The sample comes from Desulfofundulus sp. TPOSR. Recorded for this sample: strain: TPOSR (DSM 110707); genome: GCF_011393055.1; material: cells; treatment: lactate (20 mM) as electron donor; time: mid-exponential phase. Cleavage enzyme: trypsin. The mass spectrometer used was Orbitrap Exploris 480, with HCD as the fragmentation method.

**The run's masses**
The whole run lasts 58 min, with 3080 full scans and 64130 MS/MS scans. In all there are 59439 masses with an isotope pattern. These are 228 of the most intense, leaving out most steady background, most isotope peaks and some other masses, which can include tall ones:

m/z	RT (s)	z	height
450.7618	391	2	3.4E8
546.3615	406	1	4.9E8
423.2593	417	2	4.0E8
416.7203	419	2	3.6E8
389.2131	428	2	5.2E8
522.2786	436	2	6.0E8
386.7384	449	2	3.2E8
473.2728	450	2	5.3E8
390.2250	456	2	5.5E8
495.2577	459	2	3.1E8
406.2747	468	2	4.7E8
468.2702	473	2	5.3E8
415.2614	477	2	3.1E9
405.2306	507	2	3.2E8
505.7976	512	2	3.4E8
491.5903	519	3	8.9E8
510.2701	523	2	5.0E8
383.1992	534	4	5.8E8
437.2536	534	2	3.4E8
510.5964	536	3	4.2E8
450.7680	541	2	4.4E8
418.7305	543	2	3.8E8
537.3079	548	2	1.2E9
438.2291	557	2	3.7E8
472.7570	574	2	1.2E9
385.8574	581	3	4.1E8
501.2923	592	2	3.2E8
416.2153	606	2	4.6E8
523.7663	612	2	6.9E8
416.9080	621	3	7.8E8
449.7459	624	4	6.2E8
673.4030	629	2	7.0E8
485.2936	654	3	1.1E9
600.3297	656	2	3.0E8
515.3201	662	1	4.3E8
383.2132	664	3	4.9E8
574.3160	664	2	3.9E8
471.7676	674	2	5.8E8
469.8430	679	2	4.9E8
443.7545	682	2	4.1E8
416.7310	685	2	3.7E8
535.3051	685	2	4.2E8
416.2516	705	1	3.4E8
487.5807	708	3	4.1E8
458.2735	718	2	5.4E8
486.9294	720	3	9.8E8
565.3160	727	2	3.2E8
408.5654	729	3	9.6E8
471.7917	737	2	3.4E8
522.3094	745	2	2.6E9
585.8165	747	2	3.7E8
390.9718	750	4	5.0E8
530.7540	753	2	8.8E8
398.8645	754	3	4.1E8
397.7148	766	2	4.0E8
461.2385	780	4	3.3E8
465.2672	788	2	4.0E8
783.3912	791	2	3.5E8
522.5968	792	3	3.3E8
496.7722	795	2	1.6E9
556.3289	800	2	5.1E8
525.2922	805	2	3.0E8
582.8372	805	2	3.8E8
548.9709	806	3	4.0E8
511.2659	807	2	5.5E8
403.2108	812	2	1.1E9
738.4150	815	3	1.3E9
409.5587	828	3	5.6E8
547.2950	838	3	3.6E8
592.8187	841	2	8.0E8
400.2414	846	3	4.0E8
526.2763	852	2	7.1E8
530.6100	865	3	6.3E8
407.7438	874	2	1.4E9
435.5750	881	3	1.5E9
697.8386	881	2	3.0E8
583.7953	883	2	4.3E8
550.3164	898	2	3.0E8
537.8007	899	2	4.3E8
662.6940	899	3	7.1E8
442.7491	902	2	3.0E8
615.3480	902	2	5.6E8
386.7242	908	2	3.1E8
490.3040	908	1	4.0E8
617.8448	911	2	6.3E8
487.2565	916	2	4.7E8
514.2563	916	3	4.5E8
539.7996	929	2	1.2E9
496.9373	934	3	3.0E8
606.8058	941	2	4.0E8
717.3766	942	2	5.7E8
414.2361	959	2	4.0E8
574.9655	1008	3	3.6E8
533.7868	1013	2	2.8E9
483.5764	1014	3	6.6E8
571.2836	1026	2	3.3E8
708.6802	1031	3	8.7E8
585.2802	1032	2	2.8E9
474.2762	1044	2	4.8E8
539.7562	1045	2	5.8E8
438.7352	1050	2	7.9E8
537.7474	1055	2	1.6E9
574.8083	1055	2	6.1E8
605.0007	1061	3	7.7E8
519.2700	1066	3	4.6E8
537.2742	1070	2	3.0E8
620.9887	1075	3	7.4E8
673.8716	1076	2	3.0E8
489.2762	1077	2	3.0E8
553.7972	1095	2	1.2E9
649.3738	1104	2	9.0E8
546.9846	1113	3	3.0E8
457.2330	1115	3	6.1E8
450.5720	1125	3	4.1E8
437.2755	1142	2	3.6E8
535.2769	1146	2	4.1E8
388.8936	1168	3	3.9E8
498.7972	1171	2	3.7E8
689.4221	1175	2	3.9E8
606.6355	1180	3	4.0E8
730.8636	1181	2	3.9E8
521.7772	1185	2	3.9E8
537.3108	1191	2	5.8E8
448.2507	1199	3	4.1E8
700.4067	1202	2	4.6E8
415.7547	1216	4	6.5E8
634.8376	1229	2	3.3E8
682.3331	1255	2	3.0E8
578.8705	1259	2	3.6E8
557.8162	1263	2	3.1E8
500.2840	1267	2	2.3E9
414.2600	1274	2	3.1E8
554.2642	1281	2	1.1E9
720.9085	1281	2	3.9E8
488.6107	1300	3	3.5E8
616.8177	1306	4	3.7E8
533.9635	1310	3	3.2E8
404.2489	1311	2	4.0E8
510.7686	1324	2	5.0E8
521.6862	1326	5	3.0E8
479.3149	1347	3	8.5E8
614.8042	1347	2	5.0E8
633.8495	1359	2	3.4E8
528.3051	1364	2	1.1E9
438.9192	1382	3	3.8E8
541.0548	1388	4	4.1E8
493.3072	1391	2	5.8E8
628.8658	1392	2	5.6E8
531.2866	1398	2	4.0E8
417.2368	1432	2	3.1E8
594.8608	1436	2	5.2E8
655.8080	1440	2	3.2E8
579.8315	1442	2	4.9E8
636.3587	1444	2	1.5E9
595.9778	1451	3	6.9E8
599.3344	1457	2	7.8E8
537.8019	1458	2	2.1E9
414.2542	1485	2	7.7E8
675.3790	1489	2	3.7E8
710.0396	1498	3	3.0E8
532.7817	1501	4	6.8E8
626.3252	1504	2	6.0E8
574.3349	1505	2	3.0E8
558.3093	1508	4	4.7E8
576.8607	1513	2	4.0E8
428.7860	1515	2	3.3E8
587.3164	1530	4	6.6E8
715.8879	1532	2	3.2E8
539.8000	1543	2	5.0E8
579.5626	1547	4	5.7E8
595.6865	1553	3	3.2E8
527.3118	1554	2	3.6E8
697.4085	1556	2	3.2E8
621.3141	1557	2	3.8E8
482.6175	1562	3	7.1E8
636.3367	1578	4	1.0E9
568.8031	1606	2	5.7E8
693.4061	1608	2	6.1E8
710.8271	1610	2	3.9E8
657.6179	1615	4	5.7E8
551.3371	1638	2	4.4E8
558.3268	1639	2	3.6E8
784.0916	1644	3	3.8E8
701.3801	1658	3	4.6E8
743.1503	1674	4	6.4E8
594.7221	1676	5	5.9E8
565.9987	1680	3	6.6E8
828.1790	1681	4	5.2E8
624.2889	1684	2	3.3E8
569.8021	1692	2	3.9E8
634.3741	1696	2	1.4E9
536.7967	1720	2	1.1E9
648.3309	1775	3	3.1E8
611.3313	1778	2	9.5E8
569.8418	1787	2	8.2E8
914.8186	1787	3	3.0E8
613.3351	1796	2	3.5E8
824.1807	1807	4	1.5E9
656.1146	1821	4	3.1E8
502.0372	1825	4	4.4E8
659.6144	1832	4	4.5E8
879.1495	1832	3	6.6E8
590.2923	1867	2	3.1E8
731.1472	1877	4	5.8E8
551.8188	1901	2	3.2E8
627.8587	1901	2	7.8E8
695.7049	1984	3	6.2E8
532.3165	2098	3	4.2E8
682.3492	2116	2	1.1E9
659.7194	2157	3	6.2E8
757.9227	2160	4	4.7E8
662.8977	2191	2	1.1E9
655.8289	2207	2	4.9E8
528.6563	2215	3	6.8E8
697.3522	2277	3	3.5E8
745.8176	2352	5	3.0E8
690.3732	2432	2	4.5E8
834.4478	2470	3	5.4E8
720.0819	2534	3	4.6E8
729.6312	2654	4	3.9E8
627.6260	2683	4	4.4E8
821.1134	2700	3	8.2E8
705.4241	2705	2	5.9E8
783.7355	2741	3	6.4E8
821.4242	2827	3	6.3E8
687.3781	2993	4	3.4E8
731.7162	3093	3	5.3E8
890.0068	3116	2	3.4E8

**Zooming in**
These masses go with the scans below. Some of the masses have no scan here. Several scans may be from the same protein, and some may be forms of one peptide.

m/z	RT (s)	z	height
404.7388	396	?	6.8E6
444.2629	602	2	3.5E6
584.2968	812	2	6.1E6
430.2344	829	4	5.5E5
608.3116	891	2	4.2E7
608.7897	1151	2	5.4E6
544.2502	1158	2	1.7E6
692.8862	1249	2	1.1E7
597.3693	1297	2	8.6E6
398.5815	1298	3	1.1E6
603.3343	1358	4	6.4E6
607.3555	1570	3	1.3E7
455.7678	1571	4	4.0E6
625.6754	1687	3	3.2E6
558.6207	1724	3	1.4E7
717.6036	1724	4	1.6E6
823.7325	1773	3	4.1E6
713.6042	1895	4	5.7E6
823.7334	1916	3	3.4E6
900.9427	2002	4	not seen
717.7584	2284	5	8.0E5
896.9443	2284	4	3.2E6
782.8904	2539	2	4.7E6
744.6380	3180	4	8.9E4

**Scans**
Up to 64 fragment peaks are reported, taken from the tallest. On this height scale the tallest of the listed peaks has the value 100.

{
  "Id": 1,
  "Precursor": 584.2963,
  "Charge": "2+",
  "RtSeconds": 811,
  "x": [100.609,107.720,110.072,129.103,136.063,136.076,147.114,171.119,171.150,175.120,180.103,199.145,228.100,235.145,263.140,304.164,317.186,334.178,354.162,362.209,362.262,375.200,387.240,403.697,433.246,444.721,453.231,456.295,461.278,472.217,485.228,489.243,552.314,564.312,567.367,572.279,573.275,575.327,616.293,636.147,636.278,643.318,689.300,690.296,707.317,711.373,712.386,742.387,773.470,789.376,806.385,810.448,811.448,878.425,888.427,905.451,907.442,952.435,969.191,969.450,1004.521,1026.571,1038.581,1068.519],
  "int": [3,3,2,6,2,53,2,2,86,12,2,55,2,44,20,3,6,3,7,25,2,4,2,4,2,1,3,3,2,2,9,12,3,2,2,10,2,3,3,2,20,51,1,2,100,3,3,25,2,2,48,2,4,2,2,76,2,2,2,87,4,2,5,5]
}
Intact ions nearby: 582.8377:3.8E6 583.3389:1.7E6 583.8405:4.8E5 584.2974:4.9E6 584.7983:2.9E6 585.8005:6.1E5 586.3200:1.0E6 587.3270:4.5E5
Peak labels:
mz,ion
136.076,immonium Y
171.150,a2
175.120,y1
199.145,b2
235.145,internal-VY-CO
263.140,internal-VY
304.164,y2
334.178,internal-YVA
354.162,y6 2+
362.209,b3
375.200,y3
403.697,y7 2+
433.246,internal-VYVA
453.231,y8-CH4SO 2+
461.278,b4
472.217,y4-NH3
485.228,y8 2+
489.243,y4
572.279,y5-CH4SO
636.278,y5
643.318,y6-CH4SO
689.300,y6-H2O
690.296,y6-NH3
707.317,y6
742.387,y7-CH4SO
806.385,y7
905.451,y8-CH4SO
969.450,y8
1004.521,y9-CH4SO
1068.519,y9
Peptide call: VVYVAM[+15.9949]NAER - high, 99%
Protein: Large subunit ribosomal protein L7A (SAMN02745219_03276, A0A1M6LZF7, Desulfofundulus thermosubterraneus)

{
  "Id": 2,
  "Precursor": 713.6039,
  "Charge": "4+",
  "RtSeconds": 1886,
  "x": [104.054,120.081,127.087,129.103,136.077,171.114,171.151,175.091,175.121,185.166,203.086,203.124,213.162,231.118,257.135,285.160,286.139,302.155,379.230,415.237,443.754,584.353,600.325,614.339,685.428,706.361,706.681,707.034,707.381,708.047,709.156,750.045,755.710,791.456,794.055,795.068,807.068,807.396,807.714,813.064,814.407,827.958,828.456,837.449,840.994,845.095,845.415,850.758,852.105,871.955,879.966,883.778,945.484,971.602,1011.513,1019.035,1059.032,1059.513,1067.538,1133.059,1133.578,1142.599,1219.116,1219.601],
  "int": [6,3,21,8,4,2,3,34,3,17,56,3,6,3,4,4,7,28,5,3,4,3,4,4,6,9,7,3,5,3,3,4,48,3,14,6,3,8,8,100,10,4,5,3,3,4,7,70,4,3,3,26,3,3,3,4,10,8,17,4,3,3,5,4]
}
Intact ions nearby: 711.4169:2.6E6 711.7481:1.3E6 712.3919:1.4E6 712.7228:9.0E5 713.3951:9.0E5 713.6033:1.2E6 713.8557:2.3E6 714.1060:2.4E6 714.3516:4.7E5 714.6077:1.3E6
Peak labels:
mz,ion
104.054,immonium M
120.081,immonium F
136.077,immonium Y
171.114,internal-IG
175.091,a2
175.121,y1
185.166,internal-VI-CO
203.086,b2
203.124,internal-MV-CO
213.162,internal-VI
231.118,internal-MV
302.155,b3
379.230,y7 2+
415.237,b4
443.754,y8 2+
755.710,y19 3+
794.055,y20 3+
813.064,y21 3+
850.758,y22 3+
879.966,y15 2+
883.778,y23 3+
945.484,y16 2+
1019.035,y17 2+
1059.032,y18-NH3 2+
1067.538,y18 2+
1133.059,y19 2+
Peptide call: AMVIGDMPFMSYHISREEALRNAGR - fairly high, 90%
Protein: 3-methyl-2-oxobutanoate hydroxymethyltransferase (panB, A0A1M6DZG1, Desulfofundulus thermosubterraneus)

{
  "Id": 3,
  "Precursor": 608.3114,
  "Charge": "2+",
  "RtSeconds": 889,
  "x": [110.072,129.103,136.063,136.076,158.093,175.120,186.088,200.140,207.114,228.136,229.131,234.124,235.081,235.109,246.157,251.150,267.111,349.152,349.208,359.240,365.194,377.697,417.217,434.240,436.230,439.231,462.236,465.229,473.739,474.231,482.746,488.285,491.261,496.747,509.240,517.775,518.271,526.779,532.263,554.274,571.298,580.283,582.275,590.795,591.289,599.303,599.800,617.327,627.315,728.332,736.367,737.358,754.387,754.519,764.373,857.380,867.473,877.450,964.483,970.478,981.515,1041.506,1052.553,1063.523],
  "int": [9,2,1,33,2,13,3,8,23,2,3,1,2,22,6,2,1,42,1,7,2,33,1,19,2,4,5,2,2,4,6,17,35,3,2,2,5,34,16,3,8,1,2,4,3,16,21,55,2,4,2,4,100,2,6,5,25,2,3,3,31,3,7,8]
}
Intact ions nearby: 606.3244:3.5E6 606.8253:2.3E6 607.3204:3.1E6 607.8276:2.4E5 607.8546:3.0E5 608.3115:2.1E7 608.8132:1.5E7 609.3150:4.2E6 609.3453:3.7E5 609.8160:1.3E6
Peak labels:
mz,ion
110.072,immonium H
136.076,immonium Y
158.093,y1-NH3
175.120,y1
186.088,internal-AN
200.140,internal-NL-CO
207.114,a2
228.136,internal-NL
229.131,y2-NH3
235.109,b2
246.157,y2
251.150,internal-LH
267.111,internal-HE
349.152,b3
359.240,y3
365.194,internal-NLH
377.697,y6 2+
434.240,y7 2+
436.230,internal-ANLH
462.236,b4
482.746,y8-NH3 2+
488.285,y4
491.261,y8 2+
509.240,internal-LHEE
517.775,y9-H2O 2+
518.271,y9-NH3 2+
526.779,y9 2+
582.275,b5-NH3
599.800,p-NH3 2+
617.327,y5
728.332,b6
737.358,y6-NH3
754.387,y6
857.380,b7
867.473,y7
964.483,y8-NH3
981.515,y8
1041.506,b9
1052.553,y9
Peptide call: YANLHEEIAR - high, 99%
Protein: 3-methyl-2-oxobutanoate hydroxymethyltransferase (panB, A0A1M6DZG1, Desulfofundulus thermosubterraneus)

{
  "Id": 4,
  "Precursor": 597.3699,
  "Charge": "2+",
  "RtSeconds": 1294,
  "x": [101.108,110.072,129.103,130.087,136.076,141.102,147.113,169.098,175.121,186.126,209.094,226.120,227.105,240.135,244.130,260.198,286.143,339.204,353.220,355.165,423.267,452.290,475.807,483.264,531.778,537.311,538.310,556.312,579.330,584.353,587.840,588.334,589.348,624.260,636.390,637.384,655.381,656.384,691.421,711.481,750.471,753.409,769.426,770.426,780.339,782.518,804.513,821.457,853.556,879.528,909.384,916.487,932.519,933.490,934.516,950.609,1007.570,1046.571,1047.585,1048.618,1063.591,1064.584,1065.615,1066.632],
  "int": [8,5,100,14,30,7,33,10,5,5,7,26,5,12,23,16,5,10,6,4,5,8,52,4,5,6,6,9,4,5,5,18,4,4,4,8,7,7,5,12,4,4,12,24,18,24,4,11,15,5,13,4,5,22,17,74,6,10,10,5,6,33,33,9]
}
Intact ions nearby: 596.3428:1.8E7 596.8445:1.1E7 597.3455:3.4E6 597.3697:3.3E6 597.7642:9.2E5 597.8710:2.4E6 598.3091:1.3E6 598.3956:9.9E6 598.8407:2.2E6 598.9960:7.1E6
Peak labels:
mz,ion
101.108,a1
129.103,y1-H2O
130.087,y1-NH3
141.102,internal-PA-CO
147.113,y1
169.098,internal-PA
226.120,b2-H2O
227.105,b2-NH3
240.135,internal-PAA
244.130,b2
260.198,y2
339.204,internal-LPQ
353.220,internal-PAAL
355.165,internal-DPAA
452.290,internal-LPQI
475.807,y9 2+
483.264,b5
711.481,y6
782.518,y7
821.457,b8
853.556,y8
950.609,y9
1048.618,y10-NH3
Peptide call: KDPAALPQIIK - high, 99%
Protein: Acetolactate synthase (SAMN02745219_01101, A0A1M6E5D1, Desulfofundulus thermosubterraneus)

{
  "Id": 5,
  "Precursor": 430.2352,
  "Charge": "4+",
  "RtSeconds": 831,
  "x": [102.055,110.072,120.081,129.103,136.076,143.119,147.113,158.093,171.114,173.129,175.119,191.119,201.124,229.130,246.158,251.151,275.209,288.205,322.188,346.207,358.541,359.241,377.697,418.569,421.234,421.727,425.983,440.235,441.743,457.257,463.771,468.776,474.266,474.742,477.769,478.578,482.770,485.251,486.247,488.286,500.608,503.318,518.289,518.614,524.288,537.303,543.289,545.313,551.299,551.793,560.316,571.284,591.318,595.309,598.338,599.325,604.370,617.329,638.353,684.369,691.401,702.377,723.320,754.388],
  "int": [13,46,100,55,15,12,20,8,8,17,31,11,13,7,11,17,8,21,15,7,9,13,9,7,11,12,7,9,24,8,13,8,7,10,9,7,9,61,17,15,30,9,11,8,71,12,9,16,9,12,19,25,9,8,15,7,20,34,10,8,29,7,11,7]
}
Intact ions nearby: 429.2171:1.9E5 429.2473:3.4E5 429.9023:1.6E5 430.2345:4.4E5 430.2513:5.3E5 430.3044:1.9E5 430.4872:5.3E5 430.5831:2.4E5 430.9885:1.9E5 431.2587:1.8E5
Relative to scan 3, this peptide measures about 502.30 Da heavier. Recurring here: scan 3's y1, y2, y3, y4, y5, y6 and y6 2+.
Peak labels:
mz,ion
102.055,immonium E
110.072,immonium H
120.081,immonium F
136.076,immonium Y
158.093,y1-NH3
175.119,y1
191.119,a2
229.130,y2-NH3
246.158,y2
251.151,internal-LH
322.188,b8 3+
359.241,y3
377.697,y6 2+
425.983,p-NH3 4+
474.266,b8-NH3 2+
482.770,b8 2+
488.286,y4
500.608,y12 3+
524.288,y13 3+
551.299,b9 2+
617.329,y5
754.388,y6
Peptide call: FAKRYANLHEEIAR - high, 99%
Protein: 3-methyl-2-oxobutanoate hydroxymethyltransferase (panB, A0A1M6DZG1, Desulfofundulus thermosubterraneus)

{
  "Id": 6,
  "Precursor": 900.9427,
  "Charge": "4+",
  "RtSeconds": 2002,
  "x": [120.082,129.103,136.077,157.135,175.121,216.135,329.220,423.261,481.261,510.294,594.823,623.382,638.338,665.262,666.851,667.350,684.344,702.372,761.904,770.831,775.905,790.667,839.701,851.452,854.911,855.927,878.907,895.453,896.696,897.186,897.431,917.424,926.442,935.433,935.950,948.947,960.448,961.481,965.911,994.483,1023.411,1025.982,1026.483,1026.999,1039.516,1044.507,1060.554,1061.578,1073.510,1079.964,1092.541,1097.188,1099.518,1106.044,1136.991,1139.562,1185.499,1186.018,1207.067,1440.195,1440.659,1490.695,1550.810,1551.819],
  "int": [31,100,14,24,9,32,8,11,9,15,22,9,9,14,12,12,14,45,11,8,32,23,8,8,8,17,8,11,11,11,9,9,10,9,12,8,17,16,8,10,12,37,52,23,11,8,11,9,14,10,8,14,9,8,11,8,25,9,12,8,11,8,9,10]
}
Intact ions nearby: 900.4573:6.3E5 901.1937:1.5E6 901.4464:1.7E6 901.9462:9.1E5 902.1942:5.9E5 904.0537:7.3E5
Peak labels:
mz,ion
120.082,immonium F
136.077,immonium Y
157.135,a2
329.220,internal-LSK
423.261,y3
481.261,b8 2+
510.294,y4
594.823,b10 2+
623.382,y5
638.338,b11 2+
666.851,b12 2+
667.350,b12 2+ isotope
702.372,b13 2+
775.905,b14 2+
854.911,y30 4+
896.696,p-NH3 4+
917.424,b25 3+
948.947,y16 2+
960.448,b26 3+
1025.982,y18 2+
1026.483,y18 2+ isotope
1099.518,y19 2+
1139.562,y30 3+
1207.067,y22 2+
1440.659,y26-H2O 2+
1550.810,b14
1551.819,b14 isotope
Peptide call: ALKAYREEVQSGAFPGPEHGFDM[+15.9949]SEEVLSKLY - fairly high, 90%
Protein: 3-methyl-2-oxobutanoate hydroxymethyltransferase (panB, A0A1M6DZG1, Desulfofundulus thermosubterraneus)

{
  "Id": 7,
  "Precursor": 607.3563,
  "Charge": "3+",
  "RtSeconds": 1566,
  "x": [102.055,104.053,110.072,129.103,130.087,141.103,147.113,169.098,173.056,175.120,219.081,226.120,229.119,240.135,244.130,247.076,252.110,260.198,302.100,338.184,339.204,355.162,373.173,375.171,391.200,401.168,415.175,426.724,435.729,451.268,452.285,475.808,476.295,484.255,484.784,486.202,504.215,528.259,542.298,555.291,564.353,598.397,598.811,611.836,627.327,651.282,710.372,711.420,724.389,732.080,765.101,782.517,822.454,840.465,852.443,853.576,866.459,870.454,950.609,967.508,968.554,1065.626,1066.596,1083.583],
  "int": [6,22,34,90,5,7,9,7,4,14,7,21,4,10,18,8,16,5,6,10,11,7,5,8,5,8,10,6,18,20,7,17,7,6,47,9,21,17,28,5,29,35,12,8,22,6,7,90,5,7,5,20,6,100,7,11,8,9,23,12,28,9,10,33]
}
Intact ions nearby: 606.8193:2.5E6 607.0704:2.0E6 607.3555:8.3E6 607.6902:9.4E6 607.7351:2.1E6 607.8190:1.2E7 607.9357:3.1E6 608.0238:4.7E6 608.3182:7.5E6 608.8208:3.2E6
Against scan 4, this peptide measures about 626.32 Da heavier. Recurring here: scan 4's y1, y2, y7, y9 and y9 2+. Moved by the same mass: scan 4's b2 to 870.454 (b7 here).
Peak labels:
mz,ion
110.072,immonium H
129.103,y1-H2O
130.087,y1-NH3
147.113,y1
240.135,internal-PAA
252.110,b2
260.198,y2
339.204,internal-LPQ
355.162,internal-DPAA
391.200,internal-NYL
415.175,b3
426.724,b7-H2O 2+
435.729,b7 2+
475.808,y9 2+
484.255,b8 2+
528.259,b4
555.291,b10 2+
598.397,y5
611.836,b11 2+
627.327,b5
724.389,b13 2+
782.517,y7
852.443,b7-H2O
870.454,b7
950.609,y9
967.508,b8
1065.626,y10
Peptide call: HNYLVKDPAALPQIIK - high, 99%
Protein: Acetolactate synthase (SAMN02745219_01101, A0A1M6E5D1, Desulfofundulus thermosubterraneus)

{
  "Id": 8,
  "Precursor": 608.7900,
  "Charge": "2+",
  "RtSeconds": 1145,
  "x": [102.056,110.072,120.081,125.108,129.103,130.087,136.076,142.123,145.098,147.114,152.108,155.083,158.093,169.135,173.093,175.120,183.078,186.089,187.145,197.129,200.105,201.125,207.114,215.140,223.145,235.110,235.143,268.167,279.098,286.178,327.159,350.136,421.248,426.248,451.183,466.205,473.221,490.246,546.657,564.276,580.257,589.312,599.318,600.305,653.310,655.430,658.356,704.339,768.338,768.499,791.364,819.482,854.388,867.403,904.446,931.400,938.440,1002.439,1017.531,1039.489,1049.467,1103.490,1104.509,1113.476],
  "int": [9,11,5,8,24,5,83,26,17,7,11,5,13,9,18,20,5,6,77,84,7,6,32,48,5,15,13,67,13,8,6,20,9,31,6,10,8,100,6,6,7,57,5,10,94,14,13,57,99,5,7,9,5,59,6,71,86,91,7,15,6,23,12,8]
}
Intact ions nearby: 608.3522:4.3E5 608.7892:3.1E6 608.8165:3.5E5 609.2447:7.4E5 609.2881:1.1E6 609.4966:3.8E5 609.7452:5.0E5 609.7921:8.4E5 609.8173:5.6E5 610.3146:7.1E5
Peak labels:
mz,ion
136.076,immonium Y
145.098,internal-TA-CO
155.083,internal-TA-H2O
158.093,y1-NH3
173.093,internal-TA
175.120,y1
187.145,a2
197.129,b2-H2O
207.114,internal-AY-CO
215.140,b2
235.110,internal-AY
268.167,b3-H2O
279.098,internal-YD
286.178,b3
327.159,y5 2+
350.136,internal-AYD
426.248,y4-CH4SO
451.183,internal-TAYD
466.205,y7 2+
473.221,y4-NH3
490.246,y4
589.312,y5-CH4SO
653.310,y5
704.339,y6-CH4SO
768.338,y6
867.403,y7-CH4SO
931.400,y7
938.440,y8-CH4SO
1002.439,y8
1039.489,y9-CH4SO
1103.490,y9
Peptide call: LTAYDYPM[+15.9949]AR - fairly high, 85% or LTAYDYP[+15.9949]MAR - very low, 10%
Protein: 3-methyl-2-oxobutanoate hydroxymethyltransferase (panB, A0A1M6DZG1, Desulfofundulus thermosubterraneus)

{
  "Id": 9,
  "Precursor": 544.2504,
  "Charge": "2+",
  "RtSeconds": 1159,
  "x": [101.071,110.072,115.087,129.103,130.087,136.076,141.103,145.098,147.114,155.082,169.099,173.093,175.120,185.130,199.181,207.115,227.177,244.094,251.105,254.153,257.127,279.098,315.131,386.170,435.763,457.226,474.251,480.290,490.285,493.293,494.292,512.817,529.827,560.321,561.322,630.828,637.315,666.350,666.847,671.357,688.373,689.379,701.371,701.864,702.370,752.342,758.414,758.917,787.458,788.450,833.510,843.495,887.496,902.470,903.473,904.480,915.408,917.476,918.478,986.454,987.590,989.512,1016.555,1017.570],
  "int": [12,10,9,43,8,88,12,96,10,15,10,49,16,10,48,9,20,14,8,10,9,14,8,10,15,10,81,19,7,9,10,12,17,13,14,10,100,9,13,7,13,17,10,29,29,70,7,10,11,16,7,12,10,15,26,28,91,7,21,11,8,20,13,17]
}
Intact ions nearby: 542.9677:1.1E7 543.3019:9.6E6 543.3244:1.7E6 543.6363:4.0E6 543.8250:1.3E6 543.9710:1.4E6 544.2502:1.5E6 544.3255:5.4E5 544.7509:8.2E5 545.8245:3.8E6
Peak labels:
mz,ion
136.076,immonium Y
145.098,a2
155.082,b2-H2O
173.093,b2
175.120,y1
251.105,internal-YD-CO
279.098,internal-YD
457.226,y4-NH3
474.251,y4
637.315,y5
752.342,y6
915.408,y7
Peptide call: TAYDYPMAR - high, 99%
Protein: 3-methyl-2-oxobutanoate hydroxymethyltransferase (panB, A0A1M6DZG1, Desulfofundulus thermosubterraneus)

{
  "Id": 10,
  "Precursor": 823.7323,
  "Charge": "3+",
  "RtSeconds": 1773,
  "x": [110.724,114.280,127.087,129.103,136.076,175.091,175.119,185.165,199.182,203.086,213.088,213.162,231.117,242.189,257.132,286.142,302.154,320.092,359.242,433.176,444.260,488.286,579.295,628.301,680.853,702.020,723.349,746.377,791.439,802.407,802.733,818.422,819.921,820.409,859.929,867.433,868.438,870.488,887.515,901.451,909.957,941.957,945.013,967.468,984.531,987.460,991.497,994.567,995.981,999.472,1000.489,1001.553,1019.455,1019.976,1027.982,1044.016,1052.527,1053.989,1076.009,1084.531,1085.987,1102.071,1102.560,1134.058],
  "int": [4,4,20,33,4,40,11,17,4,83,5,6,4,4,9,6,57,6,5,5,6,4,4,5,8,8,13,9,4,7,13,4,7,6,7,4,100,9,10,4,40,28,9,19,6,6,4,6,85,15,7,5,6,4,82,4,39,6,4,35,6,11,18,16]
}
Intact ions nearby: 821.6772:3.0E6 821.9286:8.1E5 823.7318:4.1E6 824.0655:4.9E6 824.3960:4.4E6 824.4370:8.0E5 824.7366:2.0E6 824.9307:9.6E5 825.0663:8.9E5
Against scan 2, this peptide measures about 382.21 Da lighter. Recurring here: that scan's b2, b3 and y1. Shifted by that mass, divided by the ion's charge: that scan's y19 2+ to 941.957 (y15 2+ here), y22 3+ to 723.349 (y18 3+ here).
Peak labels:
mz,ion
136.076,immonium Y
175.091,a2
175.119,y1
185.165,internal-VI-CO
203.086,b2
213.162,internal-VI
231.117,internal-MV
286.142,internal-IGD
302.154,b3
320.092,internal-GDM[+15.9949]
359.242,y3
433.176,internal-IGDM[+15.9949]
488.286,y4
680.853,y11 2+
723.349,y18 3+
746.377,y12 2+
859.929,y14-NH3 2+
868.438,y14 2+
909.957,y15-CH4SO 2+
941.957,y15 2+
967.468,y16-CH4SO 2+
995.981,y17-CH4SO 2+
999.472,y16 2+
1027.982,y17 2+
1052.527,y18-CH4SO 2+
1076.009,y18-NH3 2+
1084.531,y18 2+
1134.058,y19 2+
Peptide call: AMVIGDM[+15.9949]PFMSYHISREEALR - high, 99%
Protein: 3-methyl-2-oxobutanoate hydroxymethyltransferase (panB, A0A1M6DZG1, Desulfofundulus thermosubterraneus)

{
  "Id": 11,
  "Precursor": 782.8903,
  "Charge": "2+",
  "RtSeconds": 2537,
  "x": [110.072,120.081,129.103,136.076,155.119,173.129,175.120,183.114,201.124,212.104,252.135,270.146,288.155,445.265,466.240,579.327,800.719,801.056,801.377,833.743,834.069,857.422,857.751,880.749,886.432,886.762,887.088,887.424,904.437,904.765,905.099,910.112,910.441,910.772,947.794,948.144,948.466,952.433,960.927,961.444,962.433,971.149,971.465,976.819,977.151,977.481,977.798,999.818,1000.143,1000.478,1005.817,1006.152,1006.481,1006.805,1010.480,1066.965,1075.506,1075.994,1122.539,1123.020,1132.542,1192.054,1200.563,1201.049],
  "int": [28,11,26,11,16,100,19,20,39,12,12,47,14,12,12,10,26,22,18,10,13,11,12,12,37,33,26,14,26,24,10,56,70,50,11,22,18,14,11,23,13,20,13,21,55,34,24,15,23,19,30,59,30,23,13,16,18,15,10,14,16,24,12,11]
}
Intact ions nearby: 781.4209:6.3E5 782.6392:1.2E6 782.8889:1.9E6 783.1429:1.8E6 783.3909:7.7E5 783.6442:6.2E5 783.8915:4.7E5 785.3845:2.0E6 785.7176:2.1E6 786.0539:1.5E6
Peak labels: nothing assigned
Peptide call: none found

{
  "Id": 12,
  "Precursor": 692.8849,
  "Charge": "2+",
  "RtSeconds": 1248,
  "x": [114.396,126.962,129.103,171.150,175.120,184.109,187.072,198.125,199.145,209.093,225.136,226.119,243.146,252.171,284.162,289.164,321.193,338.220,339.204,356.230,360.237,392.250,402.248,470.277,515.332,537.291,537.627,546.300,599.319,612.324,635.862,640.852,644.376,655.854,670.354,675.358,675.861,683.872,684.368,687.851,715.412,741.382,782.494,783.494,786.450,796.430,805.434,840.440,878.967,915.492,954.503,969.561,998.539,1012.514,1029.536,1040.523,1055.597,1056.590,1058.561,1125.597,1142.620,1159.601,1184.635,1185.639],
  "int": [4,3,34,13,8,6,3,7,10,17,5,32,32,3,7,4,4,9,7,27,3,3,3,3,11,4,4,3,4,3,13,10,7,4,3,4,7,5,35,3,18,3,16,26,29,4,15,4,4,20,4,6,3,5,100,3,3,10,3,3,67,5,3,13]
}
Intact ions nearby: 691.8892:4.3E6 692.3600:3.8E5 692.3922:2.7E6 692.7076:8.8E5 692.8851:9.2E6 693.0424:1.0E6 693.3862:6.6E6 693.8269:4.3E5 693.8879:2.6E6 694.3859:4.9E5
Peak labels:
mz,ion
175.120,y1
225.136,b2-H2O
226.119,b2-NH3
243.146,b2
289.164,y2
338.220,b3-H2O
339.204,b3-NH3
356.230,b3
402.248,y3
470.277,b4
515.332,y4
599.319,b5
635.862,y11 2+
644.376,y5
670.354,b6
683.872,p-H2O 2+
684.368,p-NH3 2+
715.412,y6
786.450,y7
915.492,y8
1012.514,y9-NH3
1029.536,y9
1125.597,y10-NH3
1142.620,y10
Peptide call: NKINEAAELINR - high, 99%
Protein: Acetolactate synthase (SAMN02745219_01101, A0A1M6E5D1, Desulfofundulus thermosubterraneus)

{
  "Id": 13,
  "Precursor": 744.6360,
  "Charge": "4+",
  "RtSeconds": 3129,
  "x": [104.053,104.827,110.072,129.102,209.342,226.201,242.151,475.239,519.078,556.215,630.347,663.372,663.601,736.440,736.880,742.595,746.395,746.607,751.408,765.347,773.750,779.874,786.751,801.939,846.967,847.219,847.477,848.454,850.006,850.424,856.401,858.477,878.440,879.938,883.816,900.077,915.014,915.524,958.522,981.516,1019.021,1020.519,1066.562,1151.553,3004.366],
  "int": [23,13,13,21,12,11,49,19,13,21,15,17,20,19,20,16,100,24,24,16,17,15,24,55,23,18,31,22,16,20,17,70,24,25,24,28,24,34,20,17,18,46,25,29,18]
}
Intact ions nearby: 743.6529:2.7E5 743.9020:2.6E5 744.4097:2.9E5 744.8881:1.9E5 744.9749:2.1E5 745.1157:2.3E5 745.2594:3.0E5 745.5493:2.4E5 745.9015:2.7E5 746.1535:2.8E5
Peak labels: nothing assigned
Peptide call: not identified

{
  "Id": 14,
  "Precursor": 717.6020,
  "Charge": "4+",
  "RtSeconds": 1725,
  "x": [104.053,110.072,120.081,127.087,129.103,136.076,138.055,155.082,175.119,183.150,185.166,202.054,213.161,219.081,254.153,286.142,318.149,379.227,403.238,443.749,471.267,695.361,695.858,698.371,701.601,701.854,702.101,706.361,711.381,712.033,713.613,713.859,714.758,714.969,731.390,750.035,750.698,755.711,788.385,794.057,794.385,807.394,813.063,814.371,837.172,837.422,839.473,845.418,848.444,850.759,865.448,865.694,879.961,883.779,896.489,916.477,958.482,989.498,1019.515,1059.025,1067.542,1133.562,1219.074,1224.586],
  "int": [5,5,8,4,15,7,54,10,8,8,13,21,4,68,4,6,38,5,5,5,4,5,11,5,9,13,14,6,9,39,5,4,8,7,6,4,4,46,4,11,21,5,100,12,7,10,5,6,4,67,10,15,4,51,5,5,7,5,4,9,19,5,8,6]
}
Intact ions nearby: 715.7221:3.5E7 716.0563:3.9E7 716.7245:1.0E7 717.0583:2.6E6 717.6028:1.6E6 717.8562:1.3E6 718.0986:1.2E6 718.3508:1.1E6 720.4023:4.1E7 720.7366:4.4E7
Against scan 2, this peptide measures about 15.99 Da heavier. Recurring here: scan 2's y8 2+, y15 2+, y18 2+, y19 3+, y20 3+, y21 3+, y22 3+ and y23 3+. Moved by the same mass: that scan's b2 to 219.081, b3 to 318.149.
Peak labels:
mz,ion
104.053,immonium M
110.072,immonium H
120.081,immonium F
136.076,immonium Y
155.082,b2-CH4SO
175.119,y1
185.166,internal-VI-CO
213.161,internal-VI
219.081,b2
254.153,b3-CH4SO
286.142,internal-IGD
318.149,b3
379.227,y7 2+
443.749,y8 2+
701.601,p-CH4SO 4+
701.854,p-CH4SO 4+ isotope
702.101,p-CH4SO 4+ 2nd isotope
712.033,y18 3+
755.711,y19 3+
794.057,y20 3+
794.385,y20 3+ isotope
813.063,y21 3+
850.759,y22 3+
879.961,y15 2+
883.779,y23 3+
1059.025,y18-NH3 2+
1067.542,y18 2+
1219.074,y21 2+
Peptide call: AM[+15.9949]VIGDMPFMSYHISREEALRNAGR - fairly high, 90%
Protein: 3-methyl-2-oxobutanoate hydroxymethyltransferase (panB, A0A1M6DZG1, Desulfofundulus thermosubterraneus)

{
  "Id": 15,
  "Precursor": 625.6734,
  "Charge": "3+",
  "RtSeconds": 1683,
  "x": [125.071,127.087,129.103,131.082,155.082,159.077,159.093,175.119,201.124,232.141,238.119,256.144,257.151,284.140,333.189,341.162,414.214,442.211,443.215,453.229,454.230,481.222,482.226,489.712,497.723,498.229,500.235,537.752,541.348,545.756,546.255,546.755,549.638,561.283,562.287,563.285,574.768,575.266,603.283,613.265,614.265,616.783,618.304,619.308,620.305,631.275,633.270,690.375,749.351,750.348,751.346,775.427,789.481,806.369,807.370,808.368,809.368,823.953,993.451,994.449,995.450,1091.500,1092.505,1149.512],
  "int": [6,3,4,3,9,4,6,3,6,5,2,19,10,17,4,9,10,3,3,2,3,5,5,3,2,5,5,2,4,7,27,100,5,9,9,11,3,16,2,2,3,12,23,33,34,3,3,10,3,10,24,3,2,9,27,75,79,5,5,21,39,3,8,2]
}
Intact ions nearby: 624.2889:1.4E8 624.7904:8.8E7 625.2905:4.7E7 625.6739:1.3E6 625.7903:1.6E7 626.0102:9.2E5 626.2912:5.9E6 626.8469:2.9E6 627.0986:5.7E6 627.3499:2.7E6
Peak labels: nothing assigned
Peptide call: no confident match

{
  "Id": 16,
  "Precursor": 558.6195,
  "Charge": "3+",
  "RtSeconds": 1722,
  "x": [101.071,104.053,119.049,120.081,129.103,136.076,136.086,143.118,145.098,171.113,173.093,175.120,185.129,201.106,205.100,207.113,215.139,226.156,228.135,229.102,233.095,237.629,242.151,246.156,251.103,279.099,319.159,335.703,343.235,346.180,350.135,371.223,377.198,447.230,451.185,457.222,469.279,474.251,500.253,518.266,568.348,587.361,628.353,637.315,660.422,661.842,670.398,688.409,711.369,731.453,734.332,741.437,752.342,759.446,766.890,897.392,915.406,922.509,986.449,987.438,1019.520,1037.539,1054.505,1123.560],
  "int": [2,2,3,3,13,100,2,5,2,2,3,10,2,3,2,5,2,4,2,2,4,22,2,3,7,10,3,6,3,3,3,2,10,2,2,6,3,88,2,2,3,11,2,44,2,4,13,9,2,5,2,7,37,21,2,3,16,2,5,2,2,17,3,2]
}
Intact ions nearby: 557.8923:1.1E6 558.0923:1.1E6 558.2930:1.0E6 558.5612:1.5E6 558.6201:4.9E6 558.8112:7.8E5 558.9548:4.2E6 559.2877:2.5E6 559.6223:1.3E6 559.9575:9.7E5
Relative to scan 9, the neutral mass is about 586.35 Da heavier. Shared peaks include that scan's y1, y4, y5, y6 and y7. Moved by the same mass: that scan's b2 to 759.446 (b7 here).
Peak labels:
mz,ion
104.053,immonium M
136.076,immonium Y
145.098,internal-TA-CO
173.093,internal-TA
175.120,y1
201.106,internal-PM-CO
205.100,internal-TM-CO
215.139,internal-IT
229.102,internal-PM
233.095,internal-TM
237.629,y4 2+
246.156,y2
251.103,internal-YD-CO
279.099,internal-YD
319.159,y5 2+
335.703,b6-H2O 2+
343.235,b3
346.180,internal-ITM
350.135,internal-AYD
371.223,b7-H2O 2+
377.198,y3
447.230,internal-TMLT
451.185,internal-TAYD
457.222,y4-NH3
474.251,y4
587.361,b5
637.315,y5
670.398,b6-H2O
688.409,b6
731.453,a7
734.332,y6-H2O
741.437,b7-H2O
752.342,y6
759.446,b7
897.392,y7-H2O
915.406,y7
922.509,b8
986.449,y8
1019.520,b9-H2O
1037.539,b9
Peptide call: KITMLTAYDYPMAR - high, 99%
Protein: 3-methyl-2-oxobutanoate hydroxymethyltransferase (panB, A0A1M6DZG1, Desulfofundulus thermosubterraneus)

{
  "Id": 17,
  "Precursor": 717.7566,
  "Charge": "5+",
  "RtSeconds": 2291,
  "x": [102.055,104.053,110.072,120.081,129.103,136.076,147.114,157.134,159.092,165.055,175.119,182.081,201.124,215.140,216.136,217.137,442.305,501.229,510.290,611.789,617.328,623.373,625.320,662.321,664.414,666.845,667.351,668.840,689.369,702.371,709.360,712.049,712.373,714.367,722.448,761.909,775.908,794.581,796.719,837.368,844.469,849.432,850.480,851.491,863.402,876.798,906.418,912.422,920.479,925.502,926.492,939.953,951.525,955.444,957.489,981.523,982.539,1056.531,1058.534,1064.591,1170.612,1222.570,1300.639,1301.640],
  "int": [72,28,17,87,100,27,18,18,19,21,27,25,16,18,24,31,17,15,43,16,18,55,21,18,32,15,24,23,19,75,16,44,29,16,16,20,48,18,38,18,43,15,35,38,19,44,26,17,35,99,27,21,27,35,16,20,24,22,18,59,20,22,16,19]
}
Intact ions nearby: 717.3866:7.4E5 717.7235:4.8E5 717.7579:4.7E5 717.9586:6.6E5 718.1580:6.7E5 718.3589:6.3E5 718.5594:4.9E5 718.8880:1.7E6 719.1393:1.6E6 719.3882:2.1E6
Against scan 6, this peptide measures about 16.00 Da lighter. Shared peaks include that scan's b12 2+, b13 2+, b14 2+, y4 and y5.
Peak labels:
mz,ion
102.055,immonium E
104.053,immonium M
110.072,immonium H
120.081,immonium F
136.076,immonium Y
157.134,a2
182.081,y1
442.305,internal-LSKL
510.290,y4
623.373,y5
666.845,b12 2+
667.351,b12 2+ isotope
702.371,b13 2+
722.448,y6
775.908,b14 2+
851.491,y7
957.489,b18-NH3 2+
1170.612,b10-H2O
Peptide call: ALKAYREEVQSGAFPGPEHGFDMSEEVLSKLY - fairly high, 90%
Protein: 3-methyl-2-oxobutanoate hydroxymethyltransferase (panB, A0A1M6DZG1, Desulfofundulus thermosubterraneus)

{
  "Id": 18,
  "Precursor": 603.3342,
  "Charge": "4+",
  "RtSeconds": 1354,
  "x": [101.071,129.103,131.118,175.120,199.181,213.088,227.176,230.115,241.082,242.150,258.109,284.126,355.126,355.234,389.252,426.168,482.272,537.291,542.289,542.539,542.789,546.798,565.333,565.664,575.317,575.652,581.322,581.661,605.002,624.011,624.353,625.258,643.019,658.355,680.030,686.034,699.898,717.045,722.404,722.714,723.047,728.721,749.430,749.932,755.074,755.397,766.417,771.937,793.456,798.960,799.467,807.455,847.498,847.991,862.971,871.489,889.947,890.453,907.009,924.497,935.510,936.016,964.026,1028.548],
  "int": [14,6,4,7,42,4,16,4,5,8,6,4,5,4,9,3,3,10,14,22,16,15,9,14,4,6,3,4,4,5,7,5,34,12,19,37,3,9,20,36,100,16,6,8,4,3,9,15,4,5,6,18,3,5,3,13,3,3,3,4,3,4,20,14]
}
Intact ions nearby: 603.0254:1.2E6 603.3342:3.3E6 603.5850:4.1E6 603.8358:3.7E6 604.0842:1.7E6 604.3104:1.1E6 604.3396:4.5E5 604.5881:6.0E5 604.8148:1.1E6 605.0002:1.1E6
Peak labels:
mz,ion
101.071,immonium Q
175.120,y1
199.181,a2
227.176,b2
230.115,internal-QE-CO
242.150,internal-LQ
258.109,internal-QE
355.234,b3
389.252,y3
537.291,y10 2+
581.322,y16 3+
581.661,y16 3+ isotope
605.002,y17 3+
624.011,y18 3+
643.019,y19 3+
658.355,y12 2+
686.034,y20 3+
722.404,y13 2+
728.721,y21 3+
766.417,y22 3+
771.937,y14 2+
807.455,y15 2+
862.971,y16-NH3 2+
871.489,y16 2+
907.009,y17 2+
935.510,y18 2+
936.016,y18 2+ isotope
964.026,y19 2+
1028.548,y20 2+
Peptide call: ILQEGGAQAVKLEGGQE[+14.0157]VAD[+14.0157]TIR - very low, 35% or ILQEGGAQAVKLE[+14.0157]GGQE[+14.0157]VADTIR - very low, 20% or ILQEGGAQAVKLE[+14.0157]GGQEVAD[+14.0157]TIR - very low, 5% or ILQEGGAQAVK[+14.0157]LE[+14.0157]GGQEVADTIR - very low, 5%
Protein: 3-methyl-2-oxobutanoate hydroxymethyltransferase (panB, A0A1M6DZG1, Desulfofundulus thermosubterraneus), if the peptide is right

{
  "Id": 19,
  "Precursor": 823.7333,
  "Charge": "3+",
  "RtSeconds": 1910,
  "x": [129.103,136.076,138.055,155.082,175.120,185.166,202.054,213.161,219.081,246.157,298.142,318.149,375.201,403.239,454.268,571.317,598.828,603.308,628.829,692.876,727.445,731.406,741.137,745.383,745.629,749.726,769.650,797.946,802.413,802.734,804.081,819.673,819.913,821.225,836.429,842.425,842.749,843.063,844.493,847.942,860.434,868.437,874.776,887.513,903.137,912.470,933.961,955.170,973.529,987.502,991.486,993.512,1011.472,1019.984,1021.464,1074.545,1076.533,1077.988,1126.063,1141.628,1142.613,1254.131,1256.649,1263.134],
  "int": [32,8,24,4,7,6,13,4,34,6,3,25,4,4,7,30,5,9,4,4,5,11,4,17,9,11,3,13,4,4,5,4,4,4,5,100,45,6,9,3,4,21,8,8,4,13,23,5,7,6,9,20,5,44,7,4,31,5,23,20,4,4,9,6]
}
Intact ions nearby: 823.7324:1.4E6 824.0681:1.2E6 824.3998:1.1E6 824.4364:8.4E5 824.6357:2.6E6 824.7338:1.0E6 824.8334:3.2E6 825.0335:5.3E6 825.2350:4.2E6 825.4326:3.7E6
Compared with scan 14, the neutral mass is about 398.20 Da lighter. Shared peaks include that scan's b2, b3 and y1. Moved by the same mass, divided by the ion's charge: scan 14's y18 2+ to 868.437 (y14 2+ here), y21 2+ to 1019.984 (y17 2+ here).
Peak labels:
mz,ion
136.076,immonium Y
155.082,b2-CH4SO
175.120,y1
219.081,b2
318.149,b3
628.829,y10-NH3 2+
819.913,y13 2+
868.437,y14 2+
933.961,y15 2+
991.486,y16 2+
1011.472,y17-NH3 2+
1019.984,y17 2+
1076.533,y18 2+
1126.063,y19 2+
1256.649,y10-NH3
Peptide call: AM[+15.9949]VIGDMPFMSYHISREEALR - fairly high, 90%
Protein: 3-methyl-2-oxobutanoate hydroxymethyltransferase (panB, A0A1M6DZG1, Desulfofundulus thermosubterraneus)

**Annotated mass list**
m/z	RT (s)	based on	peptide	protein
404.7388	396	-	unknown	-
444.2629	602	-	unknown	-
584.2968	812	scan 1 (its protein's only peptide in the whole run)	VVYVAM[+15.9949]NAER	Large subunit ribosomal protein L7A (A0A1M6LZF7) (rests on one peptide)
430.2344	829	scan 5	FAKRYANLHEEIAR	panB
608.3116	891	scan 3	YANLHEEIAR	panB
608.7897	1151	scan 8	LTAYDYPM[+15.9949]AR (site uncertain)	panB
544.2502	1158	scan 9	TAYDYPMAR	panB
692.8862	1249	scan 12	NKINEAAELINR	Acetolactate synthase (A0A1M6E5D1)
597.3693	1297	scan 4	KDPAALPQIIK	Acetolactate synthase (A0A1M6E5D1)
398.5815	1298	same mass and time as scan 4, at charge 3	KDPAALPQIIK	Acetolactate synthase (A0A1M6E5D1)
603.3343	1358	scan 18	ILQEGGAQAVKLEGGQE[+14.0157]VAD[+14.0157]TIR (only a guess)	panB, if the peptide is right
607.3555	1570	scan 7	HNYLVKDPAALPQIIK	Acetolactate synthase (A0A1M6E5D1)
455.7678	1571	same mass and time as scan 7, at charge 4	HNYLVKDPAALPQIIK	Acetolactate synthase (A0A1M6E5D1)
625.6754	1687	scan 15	unknown	-
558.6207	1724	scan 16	KITMLTAYDYPMAR	panB
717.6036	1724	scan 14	AM[+15.9949]VIGDMPFMSYHISREEALRNAGR	panB
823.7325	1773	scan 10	AMVIGDM[+15.9949]PFMSYHISREEALR	panB
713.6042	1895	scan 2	AMVIGDMPFMSYHISREEALRNAGR	panB
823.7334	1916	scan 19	AM[+15.9949]VIGDMPFMSYHISREEALR	panB
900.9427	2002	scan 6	ALKAYREEVQSGAFPGPEHGFDM[+15.9949]SEEVLSKLY	panB
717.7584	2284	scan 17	ALKAYREEVQSGAFPGPEHGFDMSEEVLSKLY	panB
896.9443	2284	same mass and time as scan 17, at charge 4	ALKAYREEVQSGAFPGPEHGFDMSEEVLSKLY	panB
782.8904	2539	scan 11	unknown	-
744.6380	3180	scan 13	unknown	-

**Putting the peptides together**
- Scans 2, 3, 5, 6, 8, 9, 10, 14, 16, 17 and 19: 8 peptides of 3-methyl-2-oxobutanoate hydroxymethyltransferase (panB, A0A1M6DZG1, Desulfofundulus thermosubterraneus). These scans cover residues 20-33, 81-105 and 233-278 of its 278 residues. Scan 18 may belong here too.
- Scans 4, 7 and 12: 3 peptides of Acetolactate synthase (SAMN02745219_01101, A0A1M6E5D1, Desulfofundulus thermosubterraneus). These scans cover residues 126-141 and 190-201 of its 554 residues.